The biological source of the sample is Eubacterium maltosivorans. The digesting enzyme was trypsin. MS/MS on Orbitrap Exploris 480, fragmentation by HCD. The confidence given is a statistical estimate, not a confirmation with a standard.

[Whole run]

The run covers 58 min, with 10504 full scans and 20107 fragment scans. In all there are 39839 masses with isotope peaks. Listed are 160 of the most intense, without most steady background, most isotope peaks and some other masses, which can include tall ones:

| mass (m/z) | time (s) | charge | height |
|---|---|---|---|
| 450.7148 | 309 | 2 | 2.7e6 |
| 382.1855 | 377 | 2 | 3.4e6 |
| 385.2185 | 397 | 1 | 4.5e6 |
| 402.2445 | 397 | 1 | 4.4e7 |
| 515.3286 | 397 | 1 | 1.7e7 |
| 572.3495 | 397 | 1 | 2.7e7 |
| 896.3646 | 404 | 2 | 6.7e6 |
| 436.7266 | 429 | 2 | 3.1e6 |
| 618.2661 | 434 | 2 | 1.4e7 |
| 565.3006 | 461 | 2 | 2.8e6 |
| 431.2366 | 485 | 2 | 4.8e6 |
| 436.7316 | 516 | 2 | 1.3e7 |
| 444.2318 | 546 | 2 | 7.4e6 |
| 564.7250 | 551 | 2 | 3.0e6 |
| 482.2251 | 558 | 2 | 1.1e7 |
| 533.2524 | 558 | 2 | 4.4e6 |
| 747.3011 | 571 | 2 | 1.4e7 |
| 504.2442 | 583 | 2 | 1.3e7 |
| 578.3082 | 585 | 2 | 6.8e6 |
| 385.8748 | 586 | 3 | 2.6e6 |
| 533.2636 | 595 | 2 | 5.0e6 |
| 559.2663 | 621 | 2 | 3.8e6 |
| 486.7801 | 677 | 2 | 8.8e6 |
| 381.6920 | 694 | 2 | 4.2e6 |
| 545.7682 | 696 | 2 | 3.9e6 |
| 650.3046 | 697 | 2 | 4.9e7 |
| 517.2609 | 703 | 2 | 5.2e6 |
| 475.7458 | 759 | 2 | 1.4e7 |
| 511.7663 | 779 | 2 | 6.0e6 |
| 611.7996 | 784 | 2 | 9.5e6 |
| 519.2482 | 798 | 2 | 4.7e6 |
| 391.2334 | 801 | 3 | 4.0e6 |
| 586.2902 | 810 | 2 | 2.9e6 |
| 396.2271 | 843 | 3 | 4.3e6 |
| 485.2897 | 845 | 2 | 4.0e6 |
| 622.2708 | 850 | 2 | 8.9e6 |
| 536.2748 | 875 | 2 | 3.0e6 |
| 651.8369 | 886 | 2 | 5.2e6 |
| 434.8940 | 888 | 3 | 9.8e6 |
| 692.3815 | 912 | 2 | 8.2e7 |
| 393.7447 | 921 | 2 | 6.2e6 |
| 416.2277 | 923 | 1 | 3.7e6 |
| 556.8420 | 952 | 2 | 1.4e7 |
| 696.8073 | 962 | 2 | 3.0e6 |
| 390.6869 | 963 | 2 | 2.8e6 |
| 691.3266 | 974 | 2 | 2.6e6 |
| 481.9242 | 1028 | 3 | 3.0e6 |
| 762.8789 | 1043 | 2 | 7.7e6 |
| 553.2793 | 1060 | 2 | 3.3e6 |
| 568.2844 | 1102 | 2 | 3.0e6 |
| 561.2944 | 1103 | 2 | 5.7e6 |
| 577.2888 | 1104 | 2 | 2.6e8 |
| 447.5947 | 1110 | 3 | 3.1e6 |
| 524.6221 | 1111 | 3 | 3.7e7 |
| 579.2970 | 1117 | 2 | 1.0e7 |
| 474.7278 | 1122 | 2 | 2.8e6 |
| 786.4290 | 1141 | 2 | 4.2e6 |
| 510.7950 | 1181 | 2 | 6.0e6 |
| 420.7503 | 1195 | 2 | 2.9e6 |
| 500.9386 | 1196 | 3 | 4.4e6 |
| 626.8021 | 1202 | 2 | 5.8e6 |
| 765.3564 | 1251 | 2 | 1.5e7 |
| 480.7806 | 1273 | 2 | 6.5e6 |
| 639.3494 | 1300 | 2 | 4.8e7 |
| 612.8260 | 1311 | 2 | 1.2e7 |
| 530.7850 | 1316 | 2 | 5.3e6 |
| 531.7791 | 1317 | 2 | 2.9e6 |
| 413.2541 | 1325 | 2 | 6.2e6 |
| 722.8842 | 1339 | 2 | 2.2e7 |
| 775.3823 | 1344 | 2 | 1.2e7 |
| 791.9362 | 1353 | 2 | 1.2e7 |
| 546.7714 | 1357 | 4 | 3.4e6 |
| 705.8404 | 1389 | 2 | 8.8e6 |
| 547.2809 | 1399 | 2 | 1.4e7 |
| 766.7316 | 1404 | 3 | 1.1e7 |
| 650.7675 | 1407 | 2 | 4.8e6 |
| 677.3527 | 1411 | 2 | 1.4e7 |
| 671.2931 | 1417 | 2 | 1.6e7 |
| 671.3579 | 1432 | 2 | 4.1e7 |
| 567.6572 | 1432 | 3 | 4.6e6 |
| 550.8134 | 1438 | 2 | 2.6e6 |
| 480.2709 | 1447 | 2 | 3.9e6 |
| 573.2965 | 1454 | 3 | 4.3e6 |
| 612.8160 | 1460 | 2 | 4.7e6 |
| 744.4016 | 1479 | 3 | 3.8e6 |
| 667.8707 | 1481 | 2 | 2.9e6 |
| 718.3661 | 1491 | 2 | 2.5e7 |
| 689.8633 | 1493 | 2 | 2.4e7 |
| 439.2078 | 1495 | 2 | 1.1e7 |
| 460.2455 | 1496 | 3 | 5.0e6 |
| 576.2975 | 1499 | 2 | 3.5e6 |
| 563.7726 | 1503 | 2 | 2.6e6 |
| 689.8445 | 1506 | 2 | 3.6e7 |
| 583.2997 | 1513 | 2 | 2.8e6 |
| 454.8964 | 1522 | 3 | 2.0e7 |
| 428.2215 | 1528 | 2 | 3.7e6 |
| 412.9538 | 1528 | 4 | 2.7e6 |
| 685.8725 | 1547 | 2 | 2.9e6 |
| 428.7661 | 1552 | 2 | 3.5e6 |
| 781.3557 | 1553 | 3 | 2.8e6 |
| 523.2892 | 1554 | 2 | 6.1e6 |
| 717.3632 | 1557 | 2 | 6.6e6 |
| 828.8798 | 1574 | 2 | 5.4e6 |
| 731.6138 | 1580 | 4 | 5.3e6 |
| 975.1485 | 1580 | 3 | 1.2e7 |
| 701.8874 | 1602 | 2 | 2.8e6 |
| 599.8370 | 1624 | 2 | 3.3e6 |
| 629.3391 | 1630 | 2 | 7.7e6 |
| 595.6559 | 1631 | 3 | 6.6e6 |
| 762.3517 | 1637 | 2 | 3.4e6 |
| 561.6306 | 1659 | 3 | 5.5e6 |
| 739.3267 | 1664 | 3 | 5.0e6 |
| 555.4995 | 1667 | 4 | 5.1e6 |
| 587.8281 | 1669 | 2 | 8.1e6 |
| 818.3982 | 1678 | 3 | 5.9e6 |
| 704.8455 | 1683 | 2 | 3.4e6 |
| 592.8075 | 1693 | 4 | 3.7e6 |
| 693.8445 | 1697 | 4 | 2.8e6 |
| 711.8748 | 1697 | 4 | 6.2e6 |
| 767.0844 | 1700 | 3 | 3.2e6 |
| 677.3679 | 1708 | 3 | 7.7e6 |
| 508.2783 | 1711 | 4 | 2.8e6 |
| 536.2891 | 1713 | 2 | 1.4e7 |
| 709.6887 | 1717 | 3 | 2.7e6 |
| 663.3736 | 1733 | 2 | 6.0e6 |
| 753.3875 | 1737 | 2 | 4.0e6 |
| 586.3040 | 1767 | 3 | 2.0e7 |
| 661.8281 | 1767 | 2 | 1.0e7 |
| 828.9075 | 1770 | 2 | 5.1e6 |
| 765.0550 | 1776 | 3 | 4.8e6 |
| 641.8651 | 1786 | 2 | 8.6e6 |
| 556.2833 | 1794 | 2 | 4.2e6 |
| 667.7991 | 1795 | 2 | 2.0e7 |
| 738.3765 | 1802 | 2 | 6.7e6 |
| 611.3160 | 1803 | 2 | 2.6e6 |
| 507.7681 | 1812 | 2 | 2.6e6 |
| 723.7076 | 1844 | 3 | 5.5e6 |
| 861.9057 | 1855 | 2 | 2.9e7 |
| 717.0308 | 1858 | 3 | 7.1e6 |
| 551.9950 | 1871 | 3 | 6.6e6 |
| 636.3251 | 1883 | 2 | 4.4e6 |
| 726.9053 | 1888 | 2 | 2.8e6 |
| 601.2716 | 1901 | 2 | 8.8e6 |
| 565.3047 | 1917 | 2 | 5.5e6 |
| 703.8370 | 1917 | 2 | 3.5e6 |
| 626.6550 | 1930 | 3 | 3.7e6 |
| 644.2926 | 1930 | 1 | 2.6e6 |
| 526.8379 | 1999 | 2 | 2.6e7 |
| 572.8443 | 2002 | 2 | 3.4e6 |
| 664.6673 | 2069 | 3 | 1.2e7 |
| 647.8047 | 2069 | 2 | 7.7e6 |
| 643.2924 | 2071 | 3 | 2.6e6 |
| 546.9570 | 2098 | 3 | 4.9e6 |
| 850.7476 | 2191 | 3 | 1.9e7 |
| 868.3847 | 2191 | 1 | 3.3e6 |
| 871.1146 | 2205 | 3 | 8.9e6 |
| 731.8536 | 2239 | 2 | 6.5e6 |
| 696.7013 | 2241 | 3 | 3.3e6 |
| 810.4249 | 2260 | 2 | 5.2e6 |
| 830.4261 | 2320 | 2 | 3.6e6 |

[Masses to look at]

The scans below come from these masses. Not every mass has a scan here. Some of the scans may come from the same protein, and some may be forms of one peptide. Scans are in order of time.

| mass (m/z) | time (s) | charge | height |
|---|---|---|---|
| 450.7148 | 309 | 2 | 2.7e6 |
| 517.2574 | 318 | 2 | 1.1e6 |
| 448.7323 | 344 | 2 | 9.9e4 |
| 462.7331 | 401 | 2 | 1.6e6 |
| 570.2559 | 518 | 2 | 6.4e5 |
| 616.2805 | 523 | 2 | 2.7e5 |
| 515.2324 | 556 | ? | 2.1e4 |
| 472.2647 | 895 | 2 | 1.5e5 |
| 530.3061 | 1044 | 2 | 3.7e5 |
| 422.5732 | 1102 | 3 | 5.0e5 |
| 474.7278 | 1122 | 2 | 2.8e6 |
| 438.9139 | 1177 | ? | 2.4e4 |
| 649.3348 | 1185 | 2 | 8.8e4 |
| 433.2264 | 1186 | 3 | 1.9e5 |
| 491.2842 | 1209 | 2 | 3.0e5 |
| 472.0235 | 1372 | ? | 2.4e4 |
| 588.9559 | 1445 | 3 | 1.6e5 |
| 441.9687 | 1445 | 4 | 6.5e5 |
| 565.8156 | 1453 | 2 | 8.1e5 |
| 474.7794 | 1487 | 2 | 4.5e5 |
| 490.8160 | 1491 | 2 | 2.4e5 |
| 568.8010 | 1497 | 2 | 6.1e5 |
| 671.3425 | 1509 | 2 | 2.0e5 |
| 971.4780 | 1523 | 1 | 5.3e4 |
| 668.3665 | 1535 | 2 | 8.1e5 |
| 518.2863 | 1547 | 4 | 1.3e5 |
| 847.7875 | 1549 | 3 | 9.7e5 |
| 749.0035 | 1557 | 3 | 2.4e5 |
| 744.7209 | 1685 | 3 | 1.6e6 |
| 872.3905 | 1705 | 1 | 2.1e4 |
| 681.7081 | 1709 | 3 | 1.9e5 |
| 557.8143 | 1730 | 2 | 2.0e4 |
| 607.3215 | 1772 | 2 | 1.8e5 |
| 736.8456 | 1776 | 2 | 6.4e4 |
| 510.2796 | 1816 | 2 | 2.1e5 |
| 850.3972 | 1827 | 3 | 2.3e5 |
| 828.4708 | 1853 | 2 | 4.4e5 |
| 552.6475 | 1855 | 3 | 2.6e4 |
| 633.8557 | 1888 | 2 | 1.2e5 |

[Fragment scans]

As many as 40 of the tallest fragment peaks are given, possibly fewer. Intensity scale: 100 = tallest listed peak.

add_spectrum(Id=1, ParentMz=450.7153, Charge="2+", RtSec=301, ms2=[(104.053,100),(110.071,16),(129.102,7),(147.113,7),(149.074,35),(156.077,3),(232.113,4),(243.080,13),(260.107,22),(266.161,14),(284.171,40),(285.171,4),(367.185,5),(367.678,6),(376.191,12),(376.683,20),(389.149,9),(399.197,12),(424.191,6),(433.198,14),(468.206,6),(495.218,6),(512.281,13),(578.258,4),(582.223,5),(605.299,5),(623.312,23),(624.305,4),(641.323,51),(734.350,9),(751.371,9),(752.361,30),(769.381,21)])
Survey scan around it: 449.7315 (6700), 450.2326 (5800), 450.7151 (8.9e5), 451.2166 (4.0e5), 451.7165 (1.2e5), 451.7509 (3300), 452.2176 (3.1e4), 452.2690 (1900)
Matched peaks:
* 147.113 = y1+
* 284.171 = y2+
* 399.197 = y3+
* 512.281 = y4+
* 641.323 = y5+
* 769.381 = y6+
* 260.107 = b2+
* 389.149 = b3+
* 129.102 = y1-H2O+
* 266.161 = y2-H2O+
* 623.312 = y5-H2O+
* 624.305 = y5-NH3+
* 751.371 = y6-H2O+
* 752.361 = y6-NH3+
* 376.191 = y6-H2O++
* 376.683 = y6-NH3++
* 243.080 = b2-NH3+
* 232.113 = a2+
* 495.218 = internal-ELDH
* 104.053 = immonium M
* 110.071 = immonium H
Best match: MQELDHK [firm]
Protein: XRE family transcriptional regulator (CPZ25_014255, A0A4P9CA74)

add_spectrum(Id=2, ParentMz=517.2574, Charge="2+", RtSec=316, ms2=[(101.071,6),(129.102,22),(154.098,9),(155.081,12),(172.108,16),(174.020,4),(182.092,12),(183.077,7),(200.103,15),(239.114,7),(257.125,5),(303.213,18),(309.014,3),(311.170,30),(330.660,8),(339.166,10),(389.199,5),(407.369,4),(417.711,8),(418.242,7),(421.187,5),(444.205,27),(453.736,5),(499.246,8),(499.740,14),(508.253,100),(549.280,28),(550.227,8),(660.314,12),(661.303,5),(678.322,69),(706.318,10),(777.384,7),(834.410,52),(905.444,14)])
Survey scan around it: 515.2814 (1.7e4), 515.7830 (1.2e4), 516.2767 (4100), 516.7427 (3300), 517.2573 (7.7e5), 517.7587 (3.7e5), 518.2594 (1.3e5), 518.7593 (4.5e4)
Matched peaks:
* 303.213 = y2+
* 418.242 = y3+
* 549.280 = y4+
* 678.322 = y5+
* 777.384 = y6+
* 389.199 = y6++
* 834.410 = y7+
* 417.711 = y7++
* 905.444 = y8+
* 200.103 = b2+
* 257.125 = b3+
* 444.205 = b8++
* 129.102 = y1-H2O+
* 660.314 = y5-H2O+
* 661.303 = y5-NH3+
* 330.660 = y5-H2O++
* 182.092 = b2-H2O+
* 183.077 = b2-NH3+
* 239.114 = b3-H2O+
* 339.166 = b4-NH3+
* 101.071 = a1+
* 172.108 = a2+
* 508.253 = parent-H2O++
Best match: QAGVEMDRK [firm]
Protein: Large ribosomal subunit protein bL20 (rplT, A0A4P9C512)

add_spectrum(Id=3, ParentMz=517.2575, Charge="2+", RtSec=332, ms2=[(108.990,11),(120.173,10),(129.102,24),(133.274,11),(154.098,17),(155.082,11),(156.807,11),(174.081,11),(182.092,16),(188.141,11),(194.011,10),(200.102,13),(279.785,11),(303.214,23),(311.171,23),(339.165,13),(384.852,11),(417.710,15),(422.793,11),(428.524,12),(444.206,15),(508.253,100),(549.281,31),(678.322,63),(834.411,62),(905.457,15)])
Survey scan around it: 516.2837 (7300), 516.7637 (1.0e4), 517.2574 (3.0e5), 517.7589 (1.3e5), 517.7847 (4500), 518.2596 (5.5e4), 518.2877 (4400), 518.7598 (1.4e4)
The same precursor as scan 2 and at about the same time. Shared peaks include scan 2's b2+, b8++, y2+, y4+, y5+, y7+, y7++ and y8+.
Matched peaks:
* 303.214 = y2+
* 549.281 = y4+
* 678.322 = y5+
* 834.411 = y7+
* 417.710 = y7++
* 905.457 = y8+
* 200.102 = b2+
* 444.206 = b8++
* 129.102 = y1-H2O+
* 182.092 = b2-H2O+
* 339.165 = b4-NH3+
* 508.253 = parent-H2O++
Best match: QAGVEMDRK [firm]
Protein: Large ribosomal subunit protein bL20 (rplT, A0A4P9C512)

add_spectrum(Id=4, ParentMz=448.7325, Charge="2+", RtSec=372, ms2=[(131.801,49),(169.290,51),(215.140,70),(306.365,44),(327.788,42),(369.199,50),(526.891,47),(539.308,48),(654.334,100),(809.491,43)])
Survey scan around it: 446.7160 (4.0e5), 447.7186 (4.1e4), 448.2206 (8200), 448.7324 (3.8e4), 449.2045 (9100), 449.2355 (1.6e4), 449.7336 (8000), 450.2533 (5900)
Matched peaks:
* 369.199 = y3+
* 539.308 = y5+
* 654.334 = y6+
* 215.140 = a2+
Best match: EIDAVGHR [good]
Protein: Acetate kinase (ackA, A0A4P9CFG8)

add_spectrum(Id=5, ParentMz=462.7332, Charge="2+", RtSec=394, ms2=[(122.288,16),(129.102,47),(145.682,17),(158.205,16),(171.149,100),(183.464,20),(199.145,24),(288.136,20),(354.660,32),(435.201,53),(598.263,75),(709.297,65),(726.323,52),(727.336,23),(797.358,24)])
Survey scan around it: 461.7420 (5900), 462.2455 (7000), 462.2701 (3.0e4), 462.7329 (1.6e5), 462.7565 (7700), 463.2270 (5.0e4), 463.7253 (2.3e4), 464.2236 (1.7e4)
Matched peaks:
* 435.201 = y4+
* 598.263 = y5+
* 726.323 = y6+
* 199.145 = b2+
* 129.102 = y1-H2O+
* 709.297 = y6-NH3+
* 171.149 = a2+
Best match: VVQYGC[Propionamide]GK [tentative]
Protein: Dihydrodipicolinate reductase (CPZ25_000470, A0A4P9C3A1), if the peptide is right

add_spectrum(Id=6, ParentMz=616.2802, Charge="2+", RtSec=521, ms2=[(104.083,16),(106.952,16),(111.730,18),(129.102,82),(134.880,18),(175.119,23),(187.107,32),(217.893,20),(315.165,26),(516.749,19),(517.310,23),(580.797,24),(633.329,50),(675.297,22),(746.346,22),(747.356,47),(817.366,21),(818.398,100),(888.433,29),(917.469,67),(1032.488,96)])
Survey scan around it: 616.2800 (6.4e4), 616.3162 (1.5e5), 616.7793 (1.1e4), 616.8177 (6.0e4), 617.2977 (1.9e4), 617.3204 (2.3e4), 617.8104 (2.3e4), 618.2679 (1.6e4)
Matched peaks:
* 175.119 = y1+
* 675.297 = y6+
* 746.346 = y7+
* 817.366 = y8+
* 888.433 = y9+
* 187.107 = a2+
Best match: DVEAAAEAGNER [good]
Protein: Acetate kinase (ackA, A0A4P9CFG8)
Looks chimeric with: AKDVADDVKDR, 2+, precursor 616.32. Ions: b3+ 315.165, y4+ 517.310, y7+ 818.398, y8+ 917.469, y9+ 1032.488

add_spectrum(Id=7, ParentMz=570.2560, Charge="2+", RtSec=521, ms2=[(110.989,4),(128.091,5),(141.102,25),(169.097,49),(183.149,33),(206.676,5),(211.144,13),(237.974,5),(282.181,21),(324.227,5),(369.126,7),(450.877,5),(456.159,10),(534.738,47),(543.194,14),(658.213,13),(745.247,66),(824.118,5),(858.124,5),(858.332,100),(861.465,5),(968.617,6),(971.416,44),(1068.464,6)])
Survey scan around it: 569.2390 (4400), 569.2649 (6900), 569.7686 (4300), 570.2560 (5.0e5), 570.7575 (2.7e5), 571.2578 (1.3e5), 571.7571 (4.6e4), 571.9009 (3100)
Matched peaks: nothing assigned
Best match: unknown

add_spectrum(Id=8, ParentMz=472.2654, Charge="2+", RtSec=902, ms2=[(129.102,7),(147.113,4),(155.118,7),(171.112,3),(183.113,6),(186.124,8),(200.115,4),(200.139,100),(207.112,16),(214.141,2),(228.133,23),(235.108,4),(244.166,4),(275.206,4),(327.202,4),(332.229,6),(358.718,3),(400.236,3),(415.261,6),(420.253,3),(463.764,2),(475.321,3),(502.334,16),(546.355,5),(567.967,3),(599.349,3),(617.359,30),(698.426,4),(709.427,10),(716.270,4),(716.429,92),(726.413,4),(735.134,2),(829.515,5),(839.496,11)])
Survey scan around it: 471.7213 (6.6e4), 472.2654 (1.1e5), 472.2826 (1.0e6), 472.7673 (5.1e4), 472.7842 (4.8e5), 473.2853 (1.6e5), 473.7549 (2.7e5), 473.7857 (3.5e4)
Matched peaks:
* 147.113 = y1+
* 275.206 = y2+
* 475.321 = y4+
* 546.355 = y5+
* 709.427 = y6+
* 235.108 = b2+
* 129.102 = y1-H2O+
* 207.112 = a2+
Best match: SFYAISKK [good]
Protein: Nitroreductase (CPZ25_017630, A0A4P9CBU8)
Looks chimeric with: NIVDGLGKK, 2+, precursor 472.28. Ions: b2+ 228.133, b3+ 327.202, y3+ 332.229, y5+ 502.334, y6+ 617.359, y7+ 716.429, y8+ 829.515

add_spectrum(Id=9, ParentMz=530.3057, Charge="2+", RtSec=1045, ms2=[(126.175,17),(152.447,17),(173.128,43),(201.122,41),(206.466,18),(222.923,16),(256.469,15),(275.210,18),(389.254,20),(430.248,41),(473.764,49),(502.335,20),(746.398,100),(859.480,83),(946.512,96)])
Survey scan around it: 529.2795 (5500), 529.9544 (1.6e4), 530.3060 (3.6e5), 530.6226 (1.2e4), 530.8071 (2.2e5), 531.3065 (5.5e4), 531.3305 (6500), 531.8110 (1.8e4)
Matched peaks:
* 275.210 = y2+
* 389.254 = y3+
* 502.335 = y4+
* 746.398 = y6+
* 859.480 = y7+
* 430.248 = y7++
* 946.512 = y8+
* 473.764 = y8++
* 201.122 = b2+
* 173.128 = a2+
Best match: LSLDEINKK [firm]
Protein: Peptidase M16 (CPZ25_006510, A0A4P9C6H6)

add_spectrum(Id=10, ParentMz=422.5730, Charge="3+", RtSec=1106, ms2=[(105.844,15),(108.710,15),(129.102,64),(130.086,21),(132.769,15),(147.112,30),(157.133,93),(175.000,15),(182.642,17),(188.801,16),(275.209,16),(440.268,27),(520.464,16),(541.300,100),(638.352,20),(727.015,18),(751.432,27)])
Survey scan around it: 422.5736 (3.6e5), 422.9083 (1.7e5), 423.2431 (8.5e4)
Matched peaks:
* 147.112 = y1+
* 275.209 = y2+
* 638.352 = y5+
* 751.432 = y6+
* 440.268 = y7++
* 541.300 = y9++
* 129.102 = y1-H2O+
* 130.086 = y1-NH3+
* 157.133 = a2+
Best match: ALSDKLEAYKK [firm]
Protein: Peptidase M16 (CPZ25_006510, A0A4P9C6H6)

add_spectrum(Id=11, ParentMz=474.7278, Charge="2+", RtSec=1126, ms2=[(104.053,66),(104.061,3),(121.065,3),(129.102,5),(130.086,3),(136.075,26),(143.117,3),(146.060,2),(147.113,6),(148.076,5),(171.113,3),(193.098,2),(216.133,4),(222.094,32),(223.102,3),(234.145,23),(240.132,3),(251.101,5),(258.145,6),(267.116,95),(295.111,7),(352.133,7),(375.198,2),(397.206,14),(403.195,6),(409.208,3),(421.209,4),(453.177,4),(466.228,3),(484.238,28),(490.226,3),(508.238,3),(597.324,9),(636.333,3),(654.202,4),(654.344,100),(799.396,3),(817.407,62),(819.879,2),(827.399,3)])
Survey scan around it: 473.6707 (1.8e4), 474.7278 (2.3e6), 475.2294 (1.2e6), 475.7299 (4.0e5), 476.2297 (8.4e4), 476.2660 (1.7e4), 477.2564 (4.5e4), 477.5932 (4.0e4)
Matched peaks:
* 147.113 = y1+
* 234.145 = y2+
* 397.206 = y3+
* 484.238 = y4+
* 597.324 = y5+
* 654.344 = y6+
* 817.407 = y7+
* 409.208 = y7++
* 295.111 = b2+
* 352.133 = b3+
* 129.102 = y1-H2O+
* 130.086 = y1-NH3+
* 216.133 = y2-H2O+
* 466.228 = y4-H2O+
* 636.333 = y6-H2O+
* 799.396 = y7-H2O+
* 267.116 = a2+
* 143.117 = internal-GL-CO
* 171.113 = internal-GL
* 240.132 = internal-GLS-H2O
* 251.101 = internal-SY
* 258.145 = internal-GLS
* 421.209 = internal-YGLS
* 104.053 = immonium M
* 136.075 = immonium Y
Best match: MYGLSYSK [firm]
Protein: Large ribosomal subunit protein bL20 (rplT, A0A4P9C512)

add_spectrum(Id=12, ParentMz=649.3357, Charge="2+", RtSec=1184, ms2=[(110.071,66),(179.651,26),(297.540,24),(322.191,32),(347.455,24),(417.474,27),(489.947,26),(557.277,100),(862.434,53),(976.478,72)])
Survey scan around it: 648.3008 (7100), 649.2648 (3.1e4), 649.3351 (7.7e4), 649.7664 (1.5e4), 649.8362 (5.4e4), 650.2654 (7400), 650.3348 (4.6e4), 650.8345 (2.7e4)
Matched peaks:
* 862.434 = y7+
* 557.277 = y9++
* 322.191 = b3+
* 976.478 = b9+
* 110.071 = immonium H
Best match: AIHNIENSPFR [good]
Protein: Amidophosphoribosyltransferase (CPZ25_004820, A0A2A5TA39)

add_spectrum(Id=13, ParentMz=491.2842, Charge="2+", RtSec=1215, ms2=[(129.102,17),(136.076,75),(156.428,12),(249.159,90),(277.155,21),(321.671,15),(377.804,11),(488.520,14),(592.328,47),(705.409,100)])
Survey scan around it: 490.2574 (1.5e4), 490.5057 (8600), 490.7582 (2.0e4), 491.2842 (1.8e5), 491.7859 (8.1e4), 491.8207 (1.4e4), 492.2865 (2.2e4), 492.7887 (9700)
Matched peaks:
* 592.328 = y6+
* 705.409 = y7+
* 277.155 = b2+
* 129.102 = y1-H2O+
* 249.159 = a2+
* 136.076 = immonium Y
Best match: YIIGTISSK [good]
Protein: Peptidase M16 (CPZ25_006510, A0A4P9C6H6)

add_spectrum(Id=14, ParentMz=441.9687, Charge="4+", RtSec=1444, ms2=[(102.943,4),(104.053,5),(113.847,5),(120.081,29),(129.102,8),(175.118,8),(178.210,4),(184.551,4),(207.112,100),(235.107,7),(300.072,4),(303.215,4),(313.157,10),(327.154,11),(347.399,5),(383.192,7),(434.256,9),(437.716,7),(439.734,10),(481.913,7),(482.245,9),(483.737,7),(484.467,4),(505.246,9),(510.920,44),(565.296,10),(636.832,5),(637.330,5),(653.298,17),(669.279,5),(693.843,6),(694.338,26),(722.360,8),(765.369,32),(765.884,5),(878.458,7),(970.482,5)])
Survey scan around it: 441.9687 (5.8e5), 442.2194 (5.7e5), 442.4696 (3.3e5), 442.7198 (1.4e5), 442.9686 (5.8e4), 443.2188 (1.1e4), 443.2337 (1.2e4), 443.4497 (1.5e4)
Matched peaks:
* 175.118 = y1+
* 303.215 = y2+
* 434.256 = y3+
* 565.296 = y4+
* 694.338 = y5+
* 765.369 = y6+
* 383.192 = y6++
* 878.458 = y7+
* 439.734 = y7++
* 636.832 = y10++
* 693.843 = y11++
* 722.360 = y12++
* 481.913 = y12+++
* 765.884 = y13++
* 510.920 = y13+++
* 235.107 = b2+
* 207.112 = a2+
* 437.716 = parent-NH3++++
* 104.053 = immonium M
* 120.081 = immonium F
* 482.245 = y12+++ isotope
* 637.330 = y10++ isotope
Best match: SFSGNKEHLAEMMKR [firm]
Protein: 2-oxoacid:ferredoxin oxidoreductase subunit beta (CPZ25_016875, A0A4V1GMD7)

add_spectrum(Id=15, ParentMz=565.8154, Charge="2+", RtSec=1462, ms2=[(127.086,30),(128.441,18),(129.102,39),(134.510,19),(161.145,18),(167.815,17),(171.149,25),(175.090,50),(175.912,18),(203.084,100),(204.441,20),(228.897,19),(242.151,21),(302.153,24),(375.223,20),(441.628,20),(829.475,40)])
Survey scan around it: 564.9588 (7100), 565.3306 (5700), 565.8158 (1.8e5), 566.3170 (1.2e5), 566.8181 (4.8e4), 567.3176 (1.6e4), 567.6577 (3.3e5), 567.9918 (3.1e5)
Matched peaks:
* 375.223 = y3+
* 829.475 = y7+
* 203.084 = b2+
* 302.153 = b3+
* 175.090 = a2+
* 242.151 = internal-IQ
Best match: AMVVNIQKID [good]
Protein: NADP-dependent glyceraldehyde-3-phosphate dehydrogenase (CPZ25_001000, A0A4P9C3U5)

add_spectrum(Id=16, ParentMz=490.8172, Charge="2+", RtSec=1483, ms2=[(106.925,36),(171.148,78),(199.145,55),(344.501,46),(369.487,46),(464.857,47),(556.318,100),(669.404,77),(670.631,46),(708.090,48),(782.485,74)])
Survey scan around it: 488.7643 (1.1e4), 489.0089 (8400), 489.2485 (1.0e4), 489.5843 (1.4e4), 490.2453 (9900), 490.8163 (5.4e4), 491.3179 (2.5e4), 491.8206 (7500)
Matched peaks:
* 556.318 = y6+
* 669.404 = y7+
* 782.485 = y8+
* 199.145 = b2+
* 171.148 = a2+
Best match: VVLIGPGIGR [good]
Protein: Bifunctional NAD(P)H-hydrate repair enzyme (nnrE, A0A4P9C849)

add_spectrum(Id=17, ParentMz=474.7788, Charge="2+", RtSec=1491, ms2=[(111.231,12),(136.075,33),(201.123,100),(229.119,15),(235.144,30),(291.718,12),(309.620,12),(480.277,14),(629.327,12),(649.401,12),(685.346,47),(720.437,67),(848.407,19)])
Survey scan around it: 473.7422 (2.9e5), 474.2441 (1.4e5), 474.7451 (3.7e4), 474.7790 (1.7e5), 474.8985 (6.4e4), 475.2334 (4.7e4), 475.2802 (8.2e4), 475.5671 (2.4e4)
Matched peaks:
* 649.401 = y5+
* 720.437 = y6+
* 229.119 = b2+
* 201.123 = a2+
Best match: DIANIFKK [good]
Protein: Orotidine 5'-phosphate decarboxylase (pyrF, A0A4P9C8T6)

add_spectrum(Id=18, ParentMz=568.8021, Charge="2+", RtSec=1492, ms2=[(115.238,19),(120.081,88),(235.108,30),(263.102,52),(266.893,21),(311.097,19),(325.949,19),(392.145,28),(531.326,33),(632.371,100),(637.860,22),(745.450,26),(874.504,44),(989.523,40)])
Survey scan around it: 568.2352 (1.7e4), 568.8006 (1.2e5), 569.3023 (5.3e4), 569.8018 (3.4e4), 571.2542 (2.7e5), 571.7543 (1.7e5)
Matched peaks:
* 531.326 = y5+
* 632.371 = y6+
* 745.450 = y7+
* 874.504 = y8+
* 989.523 = y9+
* 263.102 = b2+
* 392.145 = b3+
* 235.108 = a2+
* 120.081 = immonium F
Best match: FDELTSGLVR [firm]
Protein: Chaperone protein DnaK (dnaK, A0A4P9CEY8)

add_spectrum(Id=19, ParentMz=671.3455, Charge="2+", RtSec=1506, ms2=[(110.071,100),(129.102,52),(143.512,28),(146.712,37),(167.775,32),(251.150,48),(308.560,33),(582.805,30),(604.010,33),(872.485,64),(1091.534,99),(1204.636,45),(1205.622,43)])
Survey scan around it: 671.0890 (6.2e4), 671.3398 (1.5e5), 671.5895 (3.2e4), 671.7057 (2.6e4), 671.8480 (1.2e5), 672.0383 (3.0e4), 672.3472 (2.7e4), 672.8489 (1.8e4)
Matched peaks:
* 1091.534 = y9+
* 1204.636 = y10+
* 251.150 = b2+
* 110.071 = immonium H
Best match: HLDEMTEVLVR [tentative]
Protein: NADP-dependent glyceraldehyde-3-phosphate dehydrogenase (CPZ25_001000, A0A4P9C3U5), if the peptide is right

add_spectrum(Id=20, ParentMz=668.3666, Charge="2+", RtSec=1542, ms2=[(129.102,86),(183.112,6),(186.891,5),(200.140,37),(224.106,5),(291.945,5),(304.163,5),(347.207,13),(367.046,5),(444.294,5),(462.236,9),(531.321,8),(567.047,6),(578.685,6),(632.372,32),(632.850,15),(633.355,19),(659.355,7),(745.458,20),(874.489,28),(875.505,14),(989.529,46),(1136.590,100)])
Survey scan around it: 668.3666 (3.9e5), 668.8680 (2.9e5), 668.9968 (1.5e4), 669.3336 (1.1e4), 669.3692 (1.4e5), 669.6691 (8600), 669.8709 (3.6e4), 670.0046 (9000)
Compared with scan 18, this peptide measures about 199.13 Da heavier. Recurring here: scan 18's y5+, y6+, y7+, y8+ and y9+. Shifted by that mass: scan 18's b2+ to 462.236 (b4+ here).
Matched peaks:
* 444.294 = y4+
* 531.321 = y5+
* 632.372 = y6+
* 745.458 = y7+
* 874.489 = y8+
* 989.529 = y9+
* 1136.590 = y10+
* 632.850 = y11++
* 200.140 = b2+
* 347.207 = b3+
* 462.236 = b4+
* 183.112 = b2-NH3+
* 659.355 = parent-H2O++
* 633.355 = y11++ isotope
Best match: AKFDELTSGLVR [firm]
Protein: Chaperone protein DnaK (dnaK, A0A4P9CEY8)

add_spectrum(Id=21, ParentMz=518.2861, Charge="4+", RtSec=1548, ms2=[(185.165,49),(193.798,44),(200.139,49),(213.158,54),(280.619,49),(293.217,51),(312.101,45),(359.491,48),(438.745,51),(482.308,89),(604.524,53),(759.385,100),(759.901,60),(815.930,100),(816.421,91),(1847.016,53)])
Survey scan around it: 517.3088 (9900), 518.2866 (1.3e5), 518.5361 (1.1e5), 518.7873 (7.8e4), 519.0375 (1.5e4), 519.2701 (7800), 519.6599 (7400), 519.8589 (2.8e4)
Matched peaks:
* 759.385 = y13++
* 815.930 = y14++
* 213.158 = b2+
* 185.165 = a2+
Best match: IVNILLEEQADKASENKR [tentative]
Protein: Histidine--tRNA ligase (hisS, A0A4P9C898), if the peptide is right

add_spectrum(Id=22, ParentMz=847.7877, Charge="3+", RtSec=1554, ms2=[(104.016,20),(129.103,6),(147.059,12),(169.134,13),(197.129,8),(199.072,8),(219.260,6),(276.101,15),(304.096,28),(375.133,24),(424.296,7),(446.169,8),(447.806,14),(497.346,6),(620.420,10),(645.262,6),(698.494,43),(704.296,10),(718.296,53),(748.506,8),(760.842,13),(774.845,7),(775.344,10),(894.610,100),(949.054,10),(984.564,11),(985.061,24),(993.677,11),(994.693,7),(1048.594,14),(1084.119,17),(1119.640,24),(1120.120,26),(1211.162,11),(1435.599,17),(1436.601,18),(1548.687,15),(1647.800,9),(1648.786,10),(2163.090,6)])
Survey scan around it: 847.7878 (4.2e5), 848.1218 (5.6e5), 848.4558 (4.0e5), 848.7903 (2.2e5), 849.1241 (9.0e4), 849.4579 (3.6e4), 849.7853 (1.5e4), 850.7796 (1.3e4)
Matched peaks: nothing assigned
Best match: no reliable match

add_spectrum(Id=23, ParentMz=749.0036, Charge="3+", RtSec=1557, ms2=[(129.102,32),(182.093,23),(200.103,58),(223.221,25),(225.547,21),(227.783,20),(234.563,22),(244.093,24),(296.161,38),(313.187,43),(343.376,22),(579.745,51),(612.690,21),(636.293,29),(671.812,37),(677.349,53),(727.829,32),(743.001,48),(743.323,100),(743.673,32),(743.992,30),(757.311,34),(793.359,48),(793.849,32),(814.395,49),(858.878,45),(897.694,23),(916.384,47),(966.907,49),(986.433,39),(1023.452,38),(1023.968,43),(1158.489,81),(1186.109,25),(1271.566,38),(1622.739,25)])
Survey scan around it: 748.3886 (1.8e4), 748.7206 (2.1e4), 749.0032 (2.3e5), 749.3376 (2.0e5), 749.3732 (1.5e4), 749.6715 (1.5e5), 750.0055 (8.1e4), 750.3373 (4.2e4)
Matched peaks:
* 677.349 = y6+
* 814.395 = y7+
* 986.433 = y9+
* 1158.489 = y11+
* 579.745 = y11++
* 1271.566 = y12+
* 636.293 = y12++
* 671.812 = y13++
* 793.359 = y15++
* 858.878 = y16++
* 916.384 = y17++
* 966.907 = y18++
* 1023.452 = y19++
* 200.103 = b2+
* 313.187 = b3+
* 182.093 = b2-H2O+
* 296.161 = b3-NH3+
* 757.311 = b7-H2O+
* 743.001 = parent-H2O+++
* 743.323 = parent-NH3+++
* 244.093 = internal-DQ
Best match: QALTDMDQAIGDGDHGINMSR [firm]
Protein: phosphoenolpyruvate--glycerone phosphotransferase (dhaL, A0A4P9C736)

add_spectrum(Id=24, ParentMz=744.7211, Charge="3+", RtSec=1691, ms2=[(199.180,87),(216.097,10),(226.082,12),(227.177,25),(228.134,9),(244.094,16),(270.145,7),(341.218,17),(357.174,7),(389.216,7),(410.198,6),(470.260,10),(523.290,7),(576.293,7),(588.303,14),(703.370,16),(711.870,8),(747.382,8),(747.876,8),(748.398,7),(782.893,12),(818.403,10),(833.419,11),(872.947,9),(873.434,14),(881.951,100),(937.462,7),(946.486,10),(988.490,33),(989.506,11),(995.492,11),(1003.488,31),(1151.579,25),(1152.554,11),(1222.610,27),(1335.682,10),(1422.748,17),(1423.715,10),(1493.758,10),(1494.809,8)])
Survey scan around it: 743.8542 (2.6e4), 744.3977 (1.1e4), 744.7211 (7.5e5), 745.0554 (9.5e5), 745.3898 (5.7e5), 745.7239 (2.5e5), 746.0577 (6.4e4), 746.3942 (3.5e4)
Matched peaks:
* 389.216 = y3+
* 703.370 = y6+
* 818.403 = y7+
* 988.490 = y9+
* 1151.579 = y10+
* 576.293 = y10++
* 1222.610 = y11+
* 1335.682 = y12+
* 1422.748 = y13+
* 711.870 = y13++
* 1493.758 = y14+
* 747.382 = y14++
* 782.893 = y15++
* 833.419 = y16++
* 881.951 = y17++
* 946.486 = y18++
* 1003.488 = y19++
* 227.177 = b2+
* 341.218 = b3+
* 470.260 = b4+
* 872.947 = y17-H2O++
* 873.434 = y17-NH3++
* 937.462 = y18-H2O++
* 199.180 = a2+
* 216.097 = internal-NE-CO
* 226.082 = internal-NE-H2O
* 228.134 = internal-IN
* 244.094 = internal-NE
* 270.145 = internal-PTA
* 357.174 = internal-INE
Best match: IINEPTAASLAYGLDKADNQK [firm]
Protein: Chaperone protein DnaK (dnaK, A0A4P9CEY8)

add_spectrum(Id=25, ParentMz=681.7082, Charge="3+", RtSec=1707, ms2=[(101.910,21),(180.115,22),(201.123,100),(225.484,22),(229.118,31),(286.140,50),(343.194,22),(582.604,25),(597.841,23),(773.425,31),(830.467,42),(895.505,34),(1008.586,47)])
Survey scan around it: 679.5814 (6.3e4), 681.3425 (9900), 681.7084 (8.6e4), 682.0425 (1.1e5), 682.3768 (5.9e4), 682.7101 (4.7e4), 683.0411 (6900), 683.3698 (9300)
Matched peaks:
* 895.505 = y8+
* 1008.586 = y9+
* 597.841 = y11++
* 773.425 = y14++
* 229.118 = b2+
* 286.140 = b3+
* 201.123 = a2+
Best match: DLGVITSYSVIASPHKDIK [good]
Protein: Propanediol utilization protein (CPZ25_010650, A0A4P9CF95)

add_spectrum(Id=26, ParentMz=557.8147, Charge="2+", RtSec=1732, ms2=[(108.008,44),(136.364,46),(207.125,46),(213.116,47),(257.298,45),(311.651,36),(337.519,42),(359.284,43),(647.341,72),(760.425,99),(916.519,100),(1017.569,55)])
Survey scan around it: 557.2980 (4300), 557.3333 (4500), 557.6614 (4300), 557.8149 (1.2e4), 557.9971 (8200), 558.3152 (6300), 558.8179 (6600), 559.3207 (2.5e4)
Matched peaks:
* 647.341 = y6+
* 760.425 = y7+
* 916.519 = y9+
* 1017.569 = y10+
Best match: PTGVLNTVTGR [good]
Protein: NADP-dependent glyceraldehyde-3-phosphate dehydrogenase (CPZ25_001000, A0A4P9C3U5)

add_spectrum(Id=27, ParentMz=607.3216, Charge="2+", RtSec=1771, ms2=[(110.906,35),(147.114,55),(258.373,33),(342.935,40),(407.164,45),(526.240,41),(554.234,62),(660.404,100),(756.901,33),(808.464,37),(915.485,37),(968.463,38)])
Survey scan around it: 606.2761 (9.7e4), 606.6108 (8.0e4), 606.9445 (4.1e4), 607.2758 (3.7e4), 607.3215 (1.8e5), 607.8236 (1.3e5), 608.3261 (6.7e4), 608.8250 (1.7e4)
Matched peaks:
* 147.114 = y1+
* 660.404 = y6+
* 407.164 = b4+
* 554.234 = b5+
* 968.463 = b9+
* 526.240 = a5+
Best match: GPDHFPFLGVK [good]
Protein: NADP-dependent glyceraldehyde-3-phosphate dehydrogenase (CPZ25_001000, A0A4P9C3U5)

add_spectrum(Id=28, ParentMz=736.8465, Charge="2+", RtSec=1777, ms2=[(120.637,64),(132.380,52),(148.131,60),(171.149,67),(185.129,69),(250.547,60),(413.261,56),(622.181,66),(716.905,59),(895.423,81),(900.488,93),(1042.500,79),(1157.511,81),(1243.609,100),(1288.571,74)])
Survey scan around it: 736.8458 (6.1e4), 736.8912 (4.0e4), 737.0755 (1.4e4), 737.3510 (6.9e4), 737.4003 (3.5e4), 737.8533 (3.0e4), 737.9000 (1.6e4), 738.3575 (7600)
Matched peaks:
* 895.423 = y7+
* 1042.500 = y8+
* 1157.511 = y9+
* 1288.571 = y10+
* 185.129 = b2+
Best match: ALMDFYNDNTIR [good]
Protein: LD-carboxypeptidase (CPZ25_012765, A0A4P9C9D2)

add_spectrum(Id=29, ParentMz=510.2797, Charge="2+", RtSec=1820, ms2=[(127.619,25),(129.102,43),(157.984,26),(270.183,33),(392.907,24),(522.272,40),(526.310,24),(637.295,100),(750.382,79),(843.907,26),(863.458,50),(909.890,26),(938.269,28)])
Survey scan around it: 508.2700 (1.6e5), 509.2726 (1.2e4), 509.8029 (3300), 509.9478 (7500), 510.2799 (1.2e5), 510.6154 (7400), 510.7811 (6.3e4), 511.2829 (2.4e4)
Matched peaks:
* 522.272 = y4+
* 637.295 = y5+
* 750.382 = y6+
* 863.458 = y7+
* 270.183 = b3+
* 129.102 = a2+
Best match: GVLLDFAER [firm]
Protein: Translation initiation factor IF-3 (infC, A0A4P9C753)

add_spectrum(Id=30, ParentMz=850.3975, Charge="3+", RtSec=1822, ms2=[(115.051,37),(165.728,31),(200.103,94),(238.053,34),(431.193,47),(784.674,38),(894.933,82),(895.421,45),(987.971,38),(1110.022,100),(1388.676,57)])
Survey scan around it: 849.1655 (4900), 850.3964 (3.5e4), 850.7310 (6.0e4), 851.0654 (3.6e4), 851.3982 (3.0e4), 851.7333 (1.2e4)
Matched peaks:
* 1388.676 = y12+
* 894.933 = y16++
* 987.971 = y18++
* 1110.022 = y20++
* 200.103 = b2+
* 431.193 = internal-PFGE
Best match: AQMPFGEPTAMPGDKDFQPLSER [tentative]
Protein: Nitroreductase (CPZ25_017630, A0A4P9CBU8), if the peptide is right

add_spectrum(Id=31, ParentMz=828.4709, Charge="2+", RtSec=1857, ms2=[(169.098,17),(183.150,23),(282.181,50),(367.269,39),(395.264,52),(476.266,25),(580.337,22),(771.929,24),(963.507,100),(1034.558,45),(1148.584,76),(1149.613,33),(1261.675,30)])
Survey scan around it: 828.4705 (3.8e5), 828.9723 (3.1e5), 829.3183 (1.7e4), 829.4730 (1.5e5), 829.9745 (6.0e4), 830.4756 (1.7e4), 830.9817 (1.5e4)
Matched peaks:
* 476.266 = y4+
* 963.507 = y9+
* 1034.558 = y10+
* 1148.584 = y11+
* 1261.675 = y12+
* 771.929 = y15++
* 282.181 = b3+
* 395.264 = b4+
* 183.150 = a2+
* 367.269 = a4+
* 169.098 = internal-PA
Best match: IPALLNAPAGYVTVEK [good]
Protein: Dihydrodipicolinate reductase (CPZ25_000470, A0A4P9C3A1)

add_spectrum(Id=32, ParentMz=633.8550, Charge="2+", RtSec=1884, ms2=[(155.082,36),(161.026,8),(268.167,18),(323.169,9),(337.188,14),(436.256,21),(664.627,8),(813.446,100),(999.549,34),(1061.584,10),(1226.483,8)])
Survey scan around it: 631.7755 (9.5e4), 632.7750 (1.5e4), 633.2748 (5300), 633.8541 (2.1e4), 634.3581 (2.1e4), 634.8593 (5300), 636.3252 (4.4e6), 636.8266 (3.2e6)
Matched peaks:
* 813.446 = y7+
* 999.549 = y9+
* 155.082 = b2+
* 268.167 = b3+
* 337.188 = b4-H2O+
* 436.256 = b5-H2O+
Best match: PGISVPDALIER [good]
Protein: Methylenetetrahydrofolate reductase (CPZ25_011925, A0A4P9C984)

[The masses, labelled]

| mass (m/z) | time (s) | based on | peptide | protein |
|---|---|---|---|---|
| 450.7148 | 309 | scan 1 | MQELDHK | XRE family transcriptional regulator (A0A4P9CA74) |
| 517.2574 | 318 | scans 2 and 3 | QAGVEMDRK | rplT |
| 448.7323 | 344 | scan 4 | EIDAVGHR | ackA |
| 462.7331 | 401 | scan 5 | VVQYGC[Propionamide]GK (only a guess) | Dihydrodipicolinate reductase (A0A4P9C3A1), if the peptide is right |
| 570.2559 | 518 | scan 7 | unknown | - |
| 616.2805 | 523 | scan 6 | DVEAAAEAGNER | ackA |
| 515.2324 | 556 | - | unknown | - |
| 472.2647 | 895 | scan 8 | SFYAISKK | Nitroreductase (A0A4P9CBU8) |
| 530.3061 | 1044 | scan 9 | LSLDEINKK | Peptidase M16 (A0A4P9C6H6) |
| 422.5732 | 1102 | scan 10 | ALSDKLEAYKK | Peptidase M16 (A0A4P9C6H6) |
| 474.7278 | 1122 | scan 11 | MYGLSYSK | rplT |
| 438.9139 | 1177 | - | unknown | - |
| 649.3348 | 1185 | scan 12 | AIHNIENSPFR | Amidophosphoribosyltransferase (A0A2A5TA39) |
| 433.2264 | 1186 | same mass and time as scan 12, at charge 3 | AIHNIENSPFR | Amidophosphoribosyltransferase (A0A2A5TA39) |
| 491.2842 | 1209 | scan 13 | YIIGTISSK | Peptidase M16 (A0A4P9C6H6) |
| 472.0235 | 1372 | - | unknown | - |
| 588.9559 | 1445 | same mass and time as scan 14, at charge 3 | SFSGNKEHLAEMMKR | 2-oxoacid:ferredoxin oxidoreductase subunit beta (A0A4V1GMD7) |
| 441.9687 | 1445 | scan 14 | SFSGNKEHLAEMMKR | 2-oxoacid:ferredoxin oxidoreductase subunit beta (A0A4V1GMD7) |
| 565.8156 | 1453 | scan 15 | AMVVNIQKID | NADP-dependent glyceraldehyde-3-phosphate dehydrogenase (A0A4P9C3U5) |
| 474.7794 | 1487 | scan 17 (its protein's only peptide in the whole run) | DIANIFKK | pyrF (rests on one peptide) |
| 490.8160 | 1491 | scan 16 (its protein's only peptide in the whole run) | VVLIGPGIGR | nnrE (rests on one peptide) |
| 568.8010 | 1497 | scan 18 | FDELTSGLVR | dnaK |
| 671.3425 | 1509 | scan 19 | HLDEMTEVLVR (uncertain) | NADP-dependent glyceraldehyde-3-phosphate dehydrogenase (A0A4P9C3U5), if the peptide is right |
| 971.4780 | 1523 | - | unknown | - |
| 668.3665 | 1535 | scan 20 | AKFDELTSGLVR | dnaK |
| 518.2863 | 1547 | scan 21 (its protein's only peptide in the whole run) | IVNILLEEQADKASENKR (uncertain) | hisS, if the peptide is right (rests on one peptide) |
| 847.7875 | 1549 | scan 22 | unknown | - |
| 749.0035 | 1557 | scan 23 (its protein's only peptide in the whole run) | QALTDMDQAIGDGDHGINMSR | dhaL (rests on one peptide) |
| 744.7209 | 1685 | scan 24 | IINEPTAASLAYGLDKADNQK | dnaK |
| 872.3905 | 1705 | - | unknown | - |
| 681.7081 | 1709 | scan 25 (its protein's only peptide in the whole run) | DLGVITSYSVIASPHKDIK | Propanediol utilization protein (A0A4P9CF95) (rests on one peptide) |
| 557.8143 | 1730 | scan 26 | PTGVLNTVTGR | NADP-dependent glyceraldehyde-3-phosphate dehydrogenase (A0A4P9C3U5) |
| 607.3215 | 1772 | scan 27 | GPDHFPFLGVK | NADP-dependent glyceraldehyde-3-phosphate dehydrogenase (A0A4P9C3U5) |
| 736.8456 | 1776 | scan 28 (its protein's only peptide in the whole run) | ALMDFYNDNTIR | LD-carboxypeptidase (A0A4P9C9D2) (rests on one peptide) |
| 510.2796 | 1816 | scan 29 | GVLLDFAER | infC |
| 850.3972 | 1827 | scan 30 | AQMPFGEPTAMPGDKDFQPLSER (uncertain) | Nitroreductase (A0A4P9CBU8), if the peptide is right |
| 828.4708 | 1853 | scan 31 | IPALLNAPAGYVTVEK | Dihydrodipicolinate reductase (A0A4P9C3A1) |
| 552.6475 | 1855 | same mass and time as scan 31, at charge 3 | IPALLNAPAGYVTVEK | Dihydrodipicolinate reductase (A0A4P9C3A1) |
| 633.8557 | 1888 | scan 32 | PGISVPDALIER | Methylenetetrahydrofolate reductase (A0A4P9C984) |

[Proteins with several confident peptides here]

- Scans 2, 3 and 11: 2 peptides of Large ribosomal subunit protein bL20 (rplT, A0A4P9C512). These scans cover residues 71-78 and 85-93 of its 118 residues.
- Scans 4 and 6: 2 peptides of Acetate kinase (ackA, A0A4P9CFG8). These scans cover residues 84-91 and 285-296 of its 396 residues.
- Scans 9, 10 and 13: 3 peptides of Peptidase M16 (CPZ25_006510, A0A4P9C6H6). These scans cover residues 475-485, 521-529 and 884-892 of its 972 residues.
- Scans 15, 26 and 27: 3 peptides of NADP-dependent glyceraldehyde-3-phosphate dehydrogenase (CPZ25_001000, A0A4P9C3U5). These scans cover residues 214-224, 453-463 and 484-493 of its 493 residues. Scan 19 may belong here too.
- Scans 18, 20 and 24: 3 peptides of Chaperone protein DnaK (dnaK, A0A4P9CEY8). These scans cover residues 146-166 and 276-287 of its 611 residues.